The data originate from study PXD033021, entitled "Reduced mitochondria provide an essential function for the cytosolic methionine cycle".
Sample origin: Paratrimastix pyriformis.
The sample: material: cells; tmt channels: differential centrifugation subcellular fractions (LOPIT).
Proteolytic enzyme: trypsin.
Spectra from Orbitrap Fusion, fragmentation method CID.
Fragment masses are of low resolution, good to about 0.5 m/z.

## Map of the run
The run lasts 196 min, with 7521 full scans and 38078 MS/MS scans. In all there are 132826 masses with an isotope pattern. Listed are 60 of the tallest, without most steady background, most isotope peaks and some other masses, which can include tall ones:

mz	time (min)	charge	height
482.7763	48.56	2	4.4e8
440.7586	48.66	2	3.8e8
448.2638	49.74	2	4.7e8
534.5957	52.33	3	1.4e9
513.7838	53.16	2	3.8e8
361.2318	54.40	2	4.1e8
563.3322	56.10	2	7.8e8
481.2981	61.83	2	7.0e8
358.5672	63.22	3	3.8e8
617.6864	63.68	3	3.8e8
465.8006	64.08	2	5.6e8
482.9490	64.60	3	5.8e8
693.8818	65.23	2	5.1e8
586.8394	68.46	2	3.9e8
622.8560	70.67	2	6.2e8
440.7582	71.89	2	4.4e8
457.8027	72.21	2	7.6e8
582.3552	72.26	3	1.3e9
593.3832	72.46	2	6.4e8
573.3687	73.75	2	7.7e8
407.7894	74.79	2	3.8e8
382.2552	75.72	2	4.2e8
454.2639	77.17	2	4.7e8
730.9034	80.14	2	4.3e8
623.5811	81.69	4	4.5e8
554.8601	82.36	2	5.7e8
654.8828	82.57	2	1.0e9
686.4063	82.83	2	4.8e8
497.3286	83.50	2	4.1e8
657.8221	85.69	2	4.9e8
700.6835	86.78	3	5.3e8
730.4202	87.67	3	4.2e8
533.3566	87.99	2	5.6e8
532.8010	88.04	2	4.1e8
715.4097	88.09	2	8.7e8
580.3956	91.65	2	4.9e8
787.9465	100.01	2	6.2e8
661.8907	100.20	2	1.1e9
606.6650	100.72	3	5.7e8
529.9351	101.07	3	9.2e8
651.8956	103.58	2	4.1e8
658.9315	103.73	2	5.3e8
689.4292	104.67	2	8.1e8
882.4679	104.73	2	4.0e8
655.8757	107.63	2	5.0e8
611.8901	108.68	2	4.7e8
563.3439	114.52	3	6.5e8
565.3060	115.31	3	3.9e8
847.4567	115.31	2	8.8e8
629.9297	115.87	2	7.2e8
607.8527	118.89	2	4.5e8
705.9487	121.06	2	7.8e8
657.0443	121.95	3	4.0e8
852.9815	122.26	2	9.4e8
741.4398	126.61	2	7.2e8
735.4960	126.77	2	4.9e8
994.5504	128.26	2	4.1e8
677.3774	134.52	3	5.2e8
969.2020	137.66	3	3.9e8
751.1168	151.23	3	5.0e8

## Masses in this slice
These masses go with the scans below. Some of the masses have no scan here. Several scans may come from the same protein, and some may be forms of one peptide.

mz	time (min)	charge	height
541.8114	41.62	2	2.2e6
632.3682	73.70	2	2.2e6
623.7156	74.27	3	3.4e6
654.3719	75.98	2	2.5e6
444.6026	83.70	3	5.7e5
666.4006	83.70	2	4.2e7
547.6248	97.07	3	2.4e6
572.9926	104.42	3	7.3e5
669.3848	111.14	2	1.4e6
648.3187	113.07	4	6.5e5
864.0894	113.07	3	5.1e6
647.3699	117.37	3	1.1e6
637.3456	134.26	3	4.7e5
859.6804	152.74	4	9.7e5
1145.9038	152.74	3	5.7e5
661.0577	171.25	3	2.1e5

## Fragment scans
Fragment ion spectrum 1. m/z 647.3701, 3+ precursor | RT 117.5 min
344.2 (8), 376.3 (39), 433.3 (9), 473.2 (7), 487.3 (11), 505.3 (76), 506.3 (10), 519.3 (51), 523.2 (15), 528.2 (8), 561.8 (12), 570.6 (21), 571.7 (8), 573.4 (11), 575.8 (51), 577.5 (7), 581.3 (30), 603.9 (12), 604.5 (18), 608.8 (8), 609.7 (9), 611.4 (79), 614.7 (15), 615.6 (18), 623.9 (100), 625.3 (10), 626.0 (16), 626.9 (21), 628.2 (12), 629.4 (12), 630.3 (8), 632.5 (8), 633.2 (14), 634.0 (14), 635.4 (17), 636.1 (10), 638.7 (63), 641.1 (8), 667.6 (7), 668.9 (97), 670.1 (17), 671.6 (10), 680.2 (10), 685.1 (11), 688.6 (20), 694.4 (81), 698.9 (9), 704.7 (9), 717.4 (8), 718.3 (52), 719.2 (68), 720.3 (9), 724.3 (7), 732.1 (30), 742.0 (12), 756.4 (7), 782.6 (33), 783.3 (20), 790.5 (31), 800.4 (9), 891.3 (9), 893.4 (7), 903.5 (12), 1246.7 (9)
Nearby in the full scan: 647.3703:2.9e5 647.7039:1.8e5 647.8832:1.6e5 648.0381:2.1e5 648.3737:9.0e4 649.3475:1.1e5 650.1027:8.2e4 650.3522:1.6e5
Candidate: (tmt)-TIHIPMDLADVEK(tmt)
Assignment confidence: 0.99
Could also be: nothing close
From: glutamine--fructose-6-phosphate transaminase (isomerizing) (PAPYR_7216, A0ABQ8UDD4)
Fragment assignments:
376.3 y1
487.3 y2-H2O
505.3 y2
506.3 y2 isotope
519.3 b7^2
581.3 b3
604.5 y3
611.4 b9^2
623.9 y9^2
668.9 b10^2
680.2 y10^2
694.4 b4
718.3 b11^2
719.2 y4
720.3 y4 isotope
790.5 y5
903.5 y6
1246.7 y9

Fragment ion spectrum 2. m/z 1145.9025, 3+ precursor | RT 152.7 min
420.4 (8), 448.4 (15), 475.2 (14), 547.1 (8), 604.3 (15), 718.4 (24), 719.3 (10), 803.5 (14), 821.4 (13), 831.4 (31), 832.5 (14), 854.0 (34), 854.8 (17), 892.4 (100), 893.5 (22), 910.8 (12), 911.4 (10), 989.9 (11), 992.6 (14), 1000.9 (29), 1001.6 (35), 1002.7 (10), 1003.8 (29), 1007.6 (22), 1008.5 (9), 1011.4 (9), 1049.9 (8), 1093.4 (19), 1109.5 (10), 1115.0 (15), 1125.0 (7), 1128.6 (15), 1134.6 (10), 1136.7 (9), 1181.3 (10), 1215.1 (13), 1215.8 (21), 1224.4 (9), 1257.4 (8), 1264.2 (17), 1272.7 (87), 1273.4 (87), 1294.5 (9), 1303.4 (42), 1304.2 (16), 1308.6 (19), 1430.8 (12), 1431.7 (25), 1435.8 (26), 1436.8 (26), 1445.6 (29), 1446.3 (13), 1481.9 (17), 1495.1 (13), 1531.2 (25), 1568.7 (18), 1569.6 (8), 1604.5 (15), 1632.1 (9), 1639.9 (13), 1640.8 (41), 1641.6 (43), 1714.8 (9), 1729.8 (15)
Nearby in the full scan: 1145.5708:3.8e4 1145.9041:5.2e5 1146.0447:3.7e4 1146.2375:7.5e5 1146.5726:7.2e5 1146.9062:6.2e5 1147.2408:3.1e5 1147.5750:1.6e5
Candidate: (tmt)-AFVGNLPFSASDRDLGEFFEDAGC(cam)EVK(tmt)
Assignment confidence: 0.99
Could also be: nothing close
From: RRM domain-containing protein (PAPYR_2033, A0ABQ8UUN9)
Fragment assignments:
420.4 a2
448.4 b2
475.2 y2
547.1 b3
604.3 y3 or b4
718.4 b5
719.3 b5 isotope
803.5 y5-H2O or a6
821.4 y5
831.4 b6
832.5 b6 isotope
854.0 b14^2
892.4 y6
893.5 y6 isotope
910.8 b15^2
911.4 b7-NH3
1000.9 y15^2
1003.8 b17^2
1007.6 y7
1008.5 y7 isotope
1128.6 y18-H2O^2
1134.6 a9
1136.7 y8
1181.3 y19^2
1215.1 b20^2
1272.7 b21^2
1303.4 y21^2
1308.6 b22^2
1430.8 y10
1435.8 b12
1436.8 b12 isotope
1445.6 y24^2
1495.1 y25^2
1531.2 b26^2
1568.7 y26^2
1729.8 y13

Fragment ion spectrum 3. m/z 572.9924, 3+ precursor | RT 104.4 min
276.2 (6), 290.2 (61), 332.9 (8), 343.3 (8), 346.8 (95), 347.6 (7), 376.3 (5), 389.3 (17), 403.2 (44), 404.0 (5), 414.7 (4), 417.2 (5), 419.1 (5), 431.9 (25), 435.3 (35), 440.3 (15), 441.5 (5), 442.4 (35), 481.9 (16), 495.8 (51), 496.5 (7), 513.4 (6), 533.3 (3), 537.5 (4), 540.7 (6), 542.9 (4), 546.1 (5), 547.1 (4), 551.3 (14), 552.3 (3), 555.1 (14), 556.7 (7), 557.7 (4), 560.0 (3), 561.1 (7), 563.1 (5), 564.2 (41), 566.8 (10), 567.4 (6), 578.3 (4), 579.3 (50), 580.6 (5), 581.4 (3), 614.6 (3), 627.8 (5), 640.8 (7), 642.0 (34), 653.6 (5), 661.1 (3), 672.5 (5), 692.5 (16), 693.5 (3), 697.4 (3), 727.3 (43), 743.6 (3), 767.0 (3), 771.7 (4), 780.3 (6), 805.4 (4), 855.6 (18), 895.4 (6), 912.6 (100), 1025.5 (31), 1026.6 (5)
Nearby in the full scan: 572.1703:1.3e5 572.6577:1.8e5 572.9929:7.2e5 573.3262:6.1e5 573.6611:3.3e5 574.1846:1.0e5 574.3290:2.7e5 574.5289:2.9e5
Candidate: (tmt)-LVHLLGQYEPYR
Assignment confidence: 0.99
Could also be: nothing close
From: Uncharacterized protein (PAPYR_8951, A0ABQ8UE93)
Fragment assignments:
290.2 b3^2
343.3 b1
346.8 b4^2
403.2 b5^2
417.2 y3-H2O
431.9 b6^2
435.3 y3
442.4 b2
495.8 b7^2
513.4 y8^2
551.3 a3
564.2 y4
579.3 b3
642.0 b9^2
692.5 b4
693.5 b4 isotope
727.3 y5
855.6 y6
912.6 y7
1025.5 y8
1026.6 y8 isotope

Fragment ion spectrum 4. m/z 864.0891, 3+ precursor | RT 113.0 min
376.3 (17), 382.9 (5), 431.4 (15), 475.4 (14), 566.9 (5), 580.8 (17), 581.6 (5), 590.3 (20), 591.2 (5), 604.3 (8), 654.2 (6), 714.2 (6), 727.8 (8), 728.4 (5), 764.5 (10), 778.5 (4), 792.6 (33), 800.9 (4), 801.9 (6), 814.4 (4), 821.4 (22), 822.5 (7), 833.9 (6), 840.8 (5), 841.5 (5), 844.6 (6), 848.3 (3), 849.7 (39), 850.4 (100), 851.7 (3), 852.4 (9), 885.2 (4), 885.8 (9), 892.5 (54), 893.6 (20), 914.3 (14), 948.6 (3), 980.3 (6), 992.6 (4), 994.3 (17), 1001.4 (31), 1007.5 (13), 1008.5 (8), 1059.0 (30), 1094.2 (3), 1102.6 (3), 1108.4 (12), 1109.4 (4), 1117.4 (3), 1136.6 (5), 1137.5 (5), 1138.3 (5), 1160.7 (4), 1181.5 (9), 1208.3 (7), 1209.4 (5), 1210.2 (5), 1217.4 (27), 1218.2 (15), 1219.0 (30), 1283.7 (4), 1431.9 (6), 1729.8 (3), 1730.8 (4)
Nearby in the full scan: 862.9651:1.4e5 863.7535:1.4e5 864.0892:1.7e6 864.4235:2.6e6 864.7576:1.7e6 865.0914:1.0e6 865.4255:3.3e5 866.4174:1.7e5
Against scan 2, this peptide measures about 845.44 Da lighter. Shared peaks include scan 2's y2, y5, y6, y7, y8, y13 and y15^2. Shifted by that mass, divided by the ion's charge: scan 2's b12 to 590.3 (b4 here), b14^2 to 431.4 (b6^2 here), b17^2 to 580.8 (b9^2 here), b20^2 to 792.6 (b12^2 here), b21^2 to 849.7 (b13^2 here).
Candidate: (tmt)-SASDRDLGEFFEDAGC(cam)EVK(tmt)
Assignment confidence: 0.99
Could also be: nothing close
From: RRM domain-containing protein (PAPYR_2033, A0ABQ8UUN9)
Fragment assignments:
376.3 y1
382.9 y4^2
431.4 b6^2
475.4 y2
580.8 b9^2
590.3 b4
591.2 b4 isotope
604.3 y3
727.8 b11^2
728.4 b5-H2O
764.5 y4
792.6 b12^2
821.4 y5
822.5 y5 isotope
849.7 b13^2
885.8 b14^2
892.5 y6
893.6 y6 isotope
994.3 b16^2
1001.4 y15^2
1007.5 y7
1008.5 y7 isotope
1108.4 b18^2
1136.6 y8
1137.5 y18^2
1160.7 b9
1283.7 y9
1729.8 y13
1730.8 y13 isotope

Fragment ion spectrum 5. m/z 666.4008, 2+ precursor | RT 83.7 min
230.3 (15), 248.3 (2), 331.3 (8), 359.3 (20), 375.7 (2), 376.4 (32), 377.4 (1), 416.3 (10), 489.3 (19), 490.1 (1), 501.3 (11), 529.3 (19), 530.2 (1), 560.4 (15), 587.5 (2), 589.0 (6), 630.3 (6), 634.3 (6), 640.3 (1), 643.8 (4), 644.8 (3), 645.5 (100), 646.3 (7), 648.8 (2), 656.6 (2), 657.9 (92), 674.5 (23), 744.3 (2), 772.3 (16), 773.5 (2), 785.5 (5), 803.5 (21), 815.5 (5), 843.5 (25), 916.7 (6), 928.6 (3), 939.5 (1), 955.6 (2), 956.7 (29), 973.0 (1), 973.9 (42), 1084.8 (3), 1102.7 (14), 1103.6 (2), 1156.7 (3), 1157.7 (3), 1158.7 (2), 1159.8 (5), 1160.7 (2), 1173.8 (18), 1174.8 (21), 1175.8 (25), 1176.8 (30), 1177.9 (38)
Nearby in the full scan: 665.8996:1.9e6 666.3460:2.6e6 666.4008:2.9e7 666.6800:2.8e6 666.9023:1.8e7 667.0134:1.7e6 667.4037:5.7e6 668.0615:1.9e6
Candidate: (tmt)-EGLENALK(tmt)
Assignment confidence: 0.99
Could also be: nothing close
From: RRM domain-containing protein (PAPYR_2033, A0ABQ8UUN9)
Fragment assignments:
331.3 a1
359.3 b1
376.4 y1
377.4 y1 isotope
416.3 b2
489.3 y2
501.3 a3
529.3 b3
530.2 b3 isotope
560.4 y3
674.5 y4
772.3 b5
773.5 b5 isotope
785.5 y5-H2O
803.5 y5
815.5 a6
843.5 b6
916.7 y6
928.6 a7
955.6 y7-H2O
956.7 b7
973.9 y7

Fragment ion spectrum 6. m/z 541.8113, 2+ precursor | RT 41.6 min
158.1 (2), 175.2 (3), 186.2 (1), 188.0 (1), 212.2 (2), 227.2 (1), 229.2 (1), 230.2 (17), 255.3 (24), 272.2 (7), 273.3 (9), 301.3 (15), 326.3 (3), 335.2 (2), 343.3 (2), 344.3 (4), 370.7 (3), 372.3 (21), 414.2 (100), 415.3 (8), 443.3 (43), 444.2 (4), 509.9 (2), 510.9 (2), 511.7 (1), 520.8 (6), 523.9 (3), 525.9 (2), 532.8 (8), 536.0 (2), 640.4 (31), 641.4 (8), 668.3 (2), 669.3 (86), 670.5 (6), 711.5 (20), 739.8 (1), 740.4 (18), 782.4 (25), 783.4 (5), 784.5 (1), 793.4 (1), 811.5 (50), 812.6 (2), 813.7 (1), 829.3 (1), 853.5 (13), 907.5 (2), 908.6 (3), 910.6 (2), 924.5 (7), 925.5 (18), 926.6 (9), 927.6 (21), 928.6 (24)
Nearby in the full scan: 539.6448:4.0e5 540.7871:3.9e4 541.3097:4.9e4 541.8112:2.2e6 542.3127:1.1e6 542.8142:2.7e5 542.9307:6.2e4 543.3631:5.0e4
Candidate: (tmt)-AAAPEAAPR
Assignment confidence: 0.99
Could also be: nothing close
From: RRM domain-containing protein (PAPYR_2033, A0ABQ8UUN9)
Fragment assignments:
175.2 y1
272.2 y2
273.3 a1
301.3 b1
326.3 y3-NH3
343.3 y3
344.3 a2
372.3 b2
414.2 y4
443.3 b3
444.2 b3 isotope
532.8 parent-H2O^2
640.4 y6
641.4 y6 isotope
669.3 b5
711.5 y7
740.4 b6
782.4 y8
783.4 y8 isotope
811.5 b7
812.6 b7 isotope
908.6 b8

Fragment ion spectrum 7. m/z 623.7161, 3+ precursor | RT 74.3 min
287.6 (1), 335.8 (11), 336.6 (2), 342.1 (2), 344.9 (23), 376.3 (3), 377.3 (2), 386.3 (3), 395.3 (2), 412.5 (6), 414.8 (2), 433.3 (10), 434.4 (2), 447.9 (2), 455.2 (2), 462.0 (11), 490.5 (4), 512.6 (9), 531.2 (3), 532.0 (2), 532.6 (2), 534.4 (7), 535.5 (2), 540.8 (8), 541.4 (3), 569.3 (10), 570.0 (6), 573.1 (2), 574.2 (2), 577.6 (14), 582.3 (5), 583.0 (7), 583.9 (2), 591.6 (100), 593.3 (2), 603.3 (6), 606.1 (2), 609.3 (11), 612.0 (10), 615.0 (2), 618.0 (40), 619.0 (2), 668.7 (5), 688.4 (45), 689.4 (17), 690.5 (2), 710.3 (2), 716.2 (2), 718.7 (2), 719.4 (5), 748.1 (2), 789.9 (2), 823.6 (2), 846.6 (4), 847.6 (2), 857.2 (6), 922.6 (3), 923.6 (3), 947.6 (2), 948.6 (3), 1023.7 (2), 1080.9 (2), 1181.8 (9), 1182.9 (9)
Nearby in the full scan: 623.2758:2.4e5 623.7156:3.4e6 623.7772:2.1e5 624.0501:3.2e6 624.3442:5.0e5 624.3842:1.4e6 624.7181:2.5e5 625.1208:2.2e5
Candidate: (tmt)-RPNILVTGTPGTGK(tmt)
Assignment confidence: 0.99
Could also be: nothing close
From: Adenylate kinase isoenzyme 6 homolog (PAPYR_4029, A0ABQ8UL72)
Fragment assignments:
344.9 y5^2
376.3 y1
386.3 b1
395.3 y6^2
412.5 b5^2
414.8 y7-H2O^2
433.3 y2
434.4 y2 isotope
462.0 b6^2
512.6 b7^2
534.4 y3
535.5 y3 isotope
569.3 a3
591.6 b9^2
618.0 parent-H2O^3
688.4 y5
689.4 y5 isotope
846.6 y7
847.6 y7 isotope
922.6 b6
947.6 y8
1023.7 b7
1181.8 b9

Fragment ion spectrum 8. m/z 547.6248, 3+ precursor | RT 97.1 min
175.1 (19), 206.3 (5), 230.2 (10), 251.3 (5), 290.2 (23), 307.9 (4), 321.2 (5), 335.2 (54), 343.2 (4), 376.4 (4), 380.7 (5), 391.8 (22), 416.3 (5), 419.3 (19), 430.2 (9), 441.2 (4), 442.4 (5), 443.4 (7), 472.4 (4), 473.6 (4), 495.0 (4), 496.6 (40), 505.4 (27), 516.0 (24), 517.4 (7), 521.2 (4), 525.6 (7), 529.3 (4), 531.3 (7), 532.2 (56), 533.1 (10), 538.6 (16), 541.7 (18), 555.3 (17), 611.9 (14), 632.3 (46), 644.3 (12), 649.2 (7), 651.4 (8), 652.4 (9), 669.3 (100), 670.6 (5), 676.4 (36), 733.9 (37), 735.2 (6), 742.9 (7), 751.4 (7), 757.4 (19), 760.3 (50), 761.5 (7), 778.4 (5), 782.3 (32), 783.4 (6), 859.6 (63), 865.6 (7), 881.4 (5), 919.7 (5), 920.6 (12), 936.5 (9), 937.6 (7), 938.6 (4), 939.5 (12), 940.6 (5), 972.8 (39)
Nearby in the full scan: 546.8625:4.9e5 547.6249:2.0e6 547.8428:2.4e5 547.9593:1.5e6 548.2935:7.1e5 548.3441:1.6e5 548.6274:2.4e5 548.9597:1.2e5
Candidate: (tmt)-WTDQVIHLEDR
Assignment confidence: 0.99
Could also be: nothing close
From: glutamine--fructose-6-phosphate transaminase (isomerizing) (PAPYR_7216, A0ABQ8UDD4)
Fragment assignments:
175.1 y1
290.2 y2
335.2 y5^2
391.8 y6^2
416.3 b1
419.3 y3
430.2 b5^2
441.2 y7^2
505.4 y8^2
517.4 b2
532.2 y4
533.1 y4 isotope
541.7 parent-H2O^3
555.3 b7^2
611.9 b8^2
632.3 b3
652.4 y5-NH3
669.3 y5
676.4 b9^2
733.9 b10^2
760.3 b4
761.5 b4 isotope
782.3 y6
783.4 y6 isotope
859.6 b5
881.4 y7

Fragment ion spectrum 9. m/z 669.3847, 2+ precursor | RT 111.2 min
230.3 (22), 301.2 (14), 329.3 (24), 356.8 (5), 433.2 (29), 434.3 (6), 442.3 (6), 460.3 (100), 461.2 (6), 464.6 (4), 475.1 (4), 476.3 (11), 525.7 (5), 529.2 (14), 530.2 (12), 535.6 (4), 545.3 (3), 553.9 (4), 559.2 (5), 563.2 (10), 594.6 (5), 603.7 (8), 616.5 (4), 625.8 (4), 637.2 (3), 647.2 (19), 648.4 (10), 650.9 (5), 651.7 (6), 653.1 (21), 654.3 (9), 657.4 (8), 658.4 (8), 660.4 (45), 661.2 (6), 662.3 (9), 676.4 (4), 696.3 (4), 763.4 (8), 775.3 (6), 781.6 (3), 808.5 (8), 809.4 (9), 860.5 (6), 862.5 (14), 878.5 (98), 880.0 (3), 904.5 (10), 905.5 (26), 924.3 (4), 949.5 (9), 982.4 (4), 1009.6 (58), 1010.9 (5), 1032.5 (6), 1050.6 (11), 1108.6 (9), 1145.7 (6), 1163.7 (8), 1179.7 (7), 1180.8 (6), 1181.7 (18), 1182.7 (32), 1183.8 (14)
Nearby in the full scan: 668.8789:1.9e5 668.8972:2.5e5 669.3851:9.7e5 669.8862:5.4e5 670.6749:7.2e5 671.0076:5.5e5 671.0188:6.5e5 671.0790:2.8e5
Candidate: (tmt)-VFSLSDATLR
Assignment confidence: 0.99
Could also be: nothing close
From: Uncharacterized protein (PAPYR_871, A0ABQ8UUQ2)
Fragment assignments:
301.2 a1
329.3 b1
442.3 y4-H2O
460.3 y4
461.2 y4 isotope
476.3 b2
545.3 b3-H2O
563.2 b3
658.4 b4-H2O
660.4 parent-H2O^2
662.3 y6
676.4 b4
763.4 b5
860.5 b6-H2O
862.5 y8
878.5 b6
949.5 b7
1009.6 y9
1032.5 b8-H2O
1050.6 b8
1145.7 b9-H2O
1163.7 b9

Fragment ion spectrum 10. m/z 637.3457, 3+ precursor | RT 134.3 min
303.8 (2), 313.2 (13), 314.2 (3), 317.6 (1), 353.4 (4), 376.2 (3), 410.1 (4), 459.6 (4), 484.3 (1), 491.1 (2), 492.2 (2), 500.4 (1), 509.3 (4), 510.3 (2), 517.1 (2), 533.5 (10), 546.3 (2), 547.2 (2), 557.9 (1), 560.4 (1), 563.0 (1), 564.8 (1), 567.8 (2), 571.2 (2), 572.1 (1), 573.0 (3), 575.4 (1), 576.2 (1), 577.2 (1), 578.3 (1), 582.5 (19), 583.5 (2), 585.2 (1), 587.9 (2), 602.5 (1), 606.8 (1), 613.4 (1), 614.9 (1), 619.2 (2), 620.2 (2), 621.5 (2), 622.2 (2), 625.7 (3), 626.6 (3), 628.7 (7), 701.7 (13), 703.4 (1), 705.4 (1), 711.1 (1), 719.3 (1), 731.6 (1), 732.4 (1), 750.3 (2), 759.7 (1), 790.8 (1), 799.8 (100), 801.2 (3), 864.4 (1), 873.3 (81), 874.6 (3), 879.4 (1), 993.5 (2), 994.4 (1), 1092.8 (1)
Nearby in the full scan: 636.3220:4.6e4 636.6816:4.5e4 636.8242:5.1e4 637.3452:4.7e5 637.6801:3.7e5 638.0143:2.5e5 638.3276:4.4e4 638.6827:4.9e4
Candidate: (tmt)-HGPIALVDTHMPVFF
Assignment confidence: 0.99
Could also be: nothing close
From: glutamine--fructose-6-phosphate transaminase (isomerizing) (PAPYR_7216, A0ABQ8UDD4)
Fragment assignments:
313.2 y2
353.4 b5^2
459.6 b7^2
509.3 y4
510.3 y4 isotope
517.1 b8^2
533.5 b13^3
582.5 b14^3
622.2 y5-H2O
701.7 b11^2
799.8 b13^2
873.3 b14^2

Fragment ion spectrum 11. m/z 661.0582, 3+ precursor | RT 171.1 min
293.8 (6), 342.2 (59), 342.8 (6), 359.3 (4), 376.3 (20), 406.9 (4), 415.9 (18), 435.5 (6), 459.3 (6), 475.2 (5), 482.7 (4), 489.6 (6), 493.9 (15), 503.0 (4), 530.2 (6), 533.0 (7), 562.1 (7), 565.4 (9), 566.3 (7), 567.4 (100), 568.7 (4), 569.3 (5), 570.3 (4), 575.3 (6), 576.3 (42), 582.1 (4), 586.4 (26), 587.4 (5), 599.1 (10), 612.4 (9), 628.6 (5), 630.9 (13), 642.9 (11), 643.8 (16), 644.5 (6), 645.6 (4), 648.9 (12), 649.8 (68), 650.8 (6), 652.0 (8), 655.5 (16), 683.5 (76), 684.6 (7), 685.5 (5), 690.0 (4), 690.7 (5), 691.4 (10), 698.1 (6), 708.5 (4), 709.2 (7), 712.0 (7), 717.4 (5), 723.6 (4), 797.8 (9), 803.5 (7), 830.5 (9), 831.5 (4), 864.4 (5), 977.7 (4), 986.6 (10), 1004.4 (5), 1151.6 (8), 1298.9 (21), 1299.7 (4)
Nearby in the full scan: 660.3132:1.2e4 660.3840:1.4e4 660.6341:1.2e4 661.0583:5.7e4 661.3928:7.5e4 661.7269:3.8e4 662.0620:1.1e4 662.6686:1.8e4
Candidate: (tmt)-FNLALESFFPPLK(tmt)
Assignment confidence: 0.95
Could also be: nothing close
From: Uncharacterized protein (PAPYR_871, A0ABQ8UUQ2)
Fragment assignments:
342.2 y4^2
359.3 y1-NH3
376.3 y1
415.9 y5^2
459.3 b6^2
493.9 b7-H2O^2
503.0 b7^2
533.0 y7^2
567.4 b8-H2O^2
576.3 a3 or b8^2
586.4 y3
649.8 b9^2
683.5 y4
684.6 y4 isotope
830.5 y5
831.5 y5 isotope
977.7 y6
986.6 b7-H2O
1004.4 b7
1151.6 b8
1298.9 b9
1299.7 b9 isotope

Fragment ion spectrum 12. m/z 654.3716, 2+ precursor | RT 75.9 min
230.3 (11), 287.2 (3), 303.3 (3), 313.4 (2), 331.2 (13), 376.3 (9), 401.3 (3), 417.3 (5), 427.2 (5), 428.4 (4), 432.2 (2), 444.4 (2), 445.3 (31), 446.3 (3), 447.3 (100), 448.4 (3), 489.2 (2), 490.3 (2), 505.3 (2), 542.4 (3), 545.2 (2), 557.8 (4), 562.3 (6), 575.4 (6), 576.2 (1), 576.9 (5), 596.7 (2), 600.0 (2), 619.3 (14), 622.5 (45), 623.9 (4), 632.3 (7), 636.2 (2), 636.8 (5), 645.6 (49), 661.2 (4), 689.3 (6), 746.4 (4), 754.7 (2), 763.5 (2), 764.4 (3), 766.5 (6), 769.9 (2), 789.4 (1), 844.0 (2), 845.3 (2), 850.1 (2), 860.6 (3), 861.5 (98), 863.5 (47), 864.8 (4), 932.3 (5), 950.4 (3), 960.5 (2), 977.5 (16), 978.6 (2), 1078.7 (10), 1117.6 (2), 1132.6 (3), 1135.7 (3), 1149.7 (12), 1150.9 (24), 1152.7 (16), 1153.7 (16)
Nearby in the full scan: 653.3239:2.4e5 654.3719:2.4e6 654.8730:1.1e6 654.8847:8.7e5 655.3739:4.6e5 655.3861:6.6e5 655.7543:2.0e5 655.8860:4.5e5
Candidate: (tmt)-TNPFGDAK(tmt)
Assignment confidence: 0.99
Could also be: nothing close
From: RRM domain-containing protein (PAPYR_2033, A0ABQ8UUN9)
Fragment assignments:
303.3 a1
331.2 b1
376.3 y1
417.3 a2
427.2 b2-H2O
432.2 y6^2
445.3 b2
446.3 b2 isotope
447.3 y2
448.4 y2 isotope
542.4 b3
562.3 y3
619.3 y4
645.6 parent-H2O^2
689.3 b4
746.4 b5
766.5 y5
861.5 b6
863.5 y6
932.3 b7
960.5 y7-NH3
977.5 y7
978.6 y7 isotope

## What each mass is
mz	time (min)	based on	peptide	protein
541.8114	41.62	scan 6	(tmt)-AAAPEAAPR	RRM domain-containing protein (A0ABQ8UUN9)
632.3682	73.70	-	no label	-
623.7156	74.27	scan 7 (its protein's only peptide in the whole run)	(tmt)-RPNILVTGTPGTGK(tmt)	Adenylate kinase isoenzyme 6 homolog (A0ABQ8UL72) (rests on one peptide)
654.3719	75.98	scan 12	(tmt)-TNPFGDAK(tmt)	RRM domain-containing protein (A0ABQ8UUN9)
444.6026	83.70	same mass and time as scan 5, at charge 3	(tmt)-EGLENALK(tmt)	RRM domain-containing protein (A0ABQ8UUN9)
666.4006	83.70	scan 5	(tmt)-EGLENALK(tmt)	RRM domain-containing protein (A0ABQ8UUN9)
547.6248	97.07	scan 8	(tmt)-WTDQVIHLEDR	glutamine--fructose-6-phosphate transaminase (isomerizing) (A0ABQ8UDD4)
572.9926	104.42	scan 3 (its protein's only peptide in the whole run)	(tmt)-LVHLLGQYEPYR	Uncharacterized protein (A0ABQ8UE93) (rests on one peptide)
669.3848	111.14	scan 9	(tmt)-VFSLSDATLR	Uncharacterized protein (A0ABQ8UUQ2)
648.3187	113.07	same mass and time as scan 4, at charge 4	(tmt)-SASDRDLGEFFEDAGC(cam)EVK(tmt)	RRM domain-containing protein (A0ABQ8UUN9)
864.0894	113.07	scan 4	(tmt)-SASDRDLGEFFEDAGC(cam)EVK(tmt)	RRM domain-containing protein (A0ABQ8UUN9)
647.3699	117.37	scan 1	(tmt)-TIHIPMDLADVEK(tmt)	glutamine--fructose-6-phosphate transaminase (isomerizing) (A0ABQ8UDD4)
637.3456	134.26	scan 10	(tmt)-HGPIALVDTHMPVFF	glutamine--fructose-6-phosphate transaminase (isomerizing) (A0ABQ8UDD4)
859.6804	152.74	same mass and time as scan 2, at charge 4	(tmt)-AFVGNLPFSASDRDLGEFFEDAGC(cam)EVK(tmt)	RRM domain-containing protein (A0ABQ8UUN9)
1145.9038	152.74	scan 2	(tmt)-AFVGNLPFSASDRDLGEFFEDAGC(cam)EVK(tmt)	RRM domain-containing protein (A0ABQ8UUN9)
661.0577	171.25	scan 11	(tmt)-FNLALESFFPPLK(tmt)	Uncharacterized protein (A0ABQ8UUQ2)

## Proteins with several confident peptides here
- Scans 1, 8 and 10: 3 peptides of glutamine--fructose-6-phosphate transaminase (isomerizing) (PAPYR_7216, A0ABQ8UDD4). These scans cover residues 208-218, 255-267 and 517-531 of its 625 residues.
- Scans 2, 4, 5, 6 and 12: 5 peptides of RRM domain-containing protein (PAPYR_2033, A0ABQ8UUN9). These scans cover residues 49-57, 168-194, 218-225 and 237-244 of its 281 residues.
- Scans 9 and 11: 2 peptides of Uncharacterized protein (PAPYR_871, A0ABQ8UUQ2). These scans cover residues 7-19 and 464-473 of its 841 residues.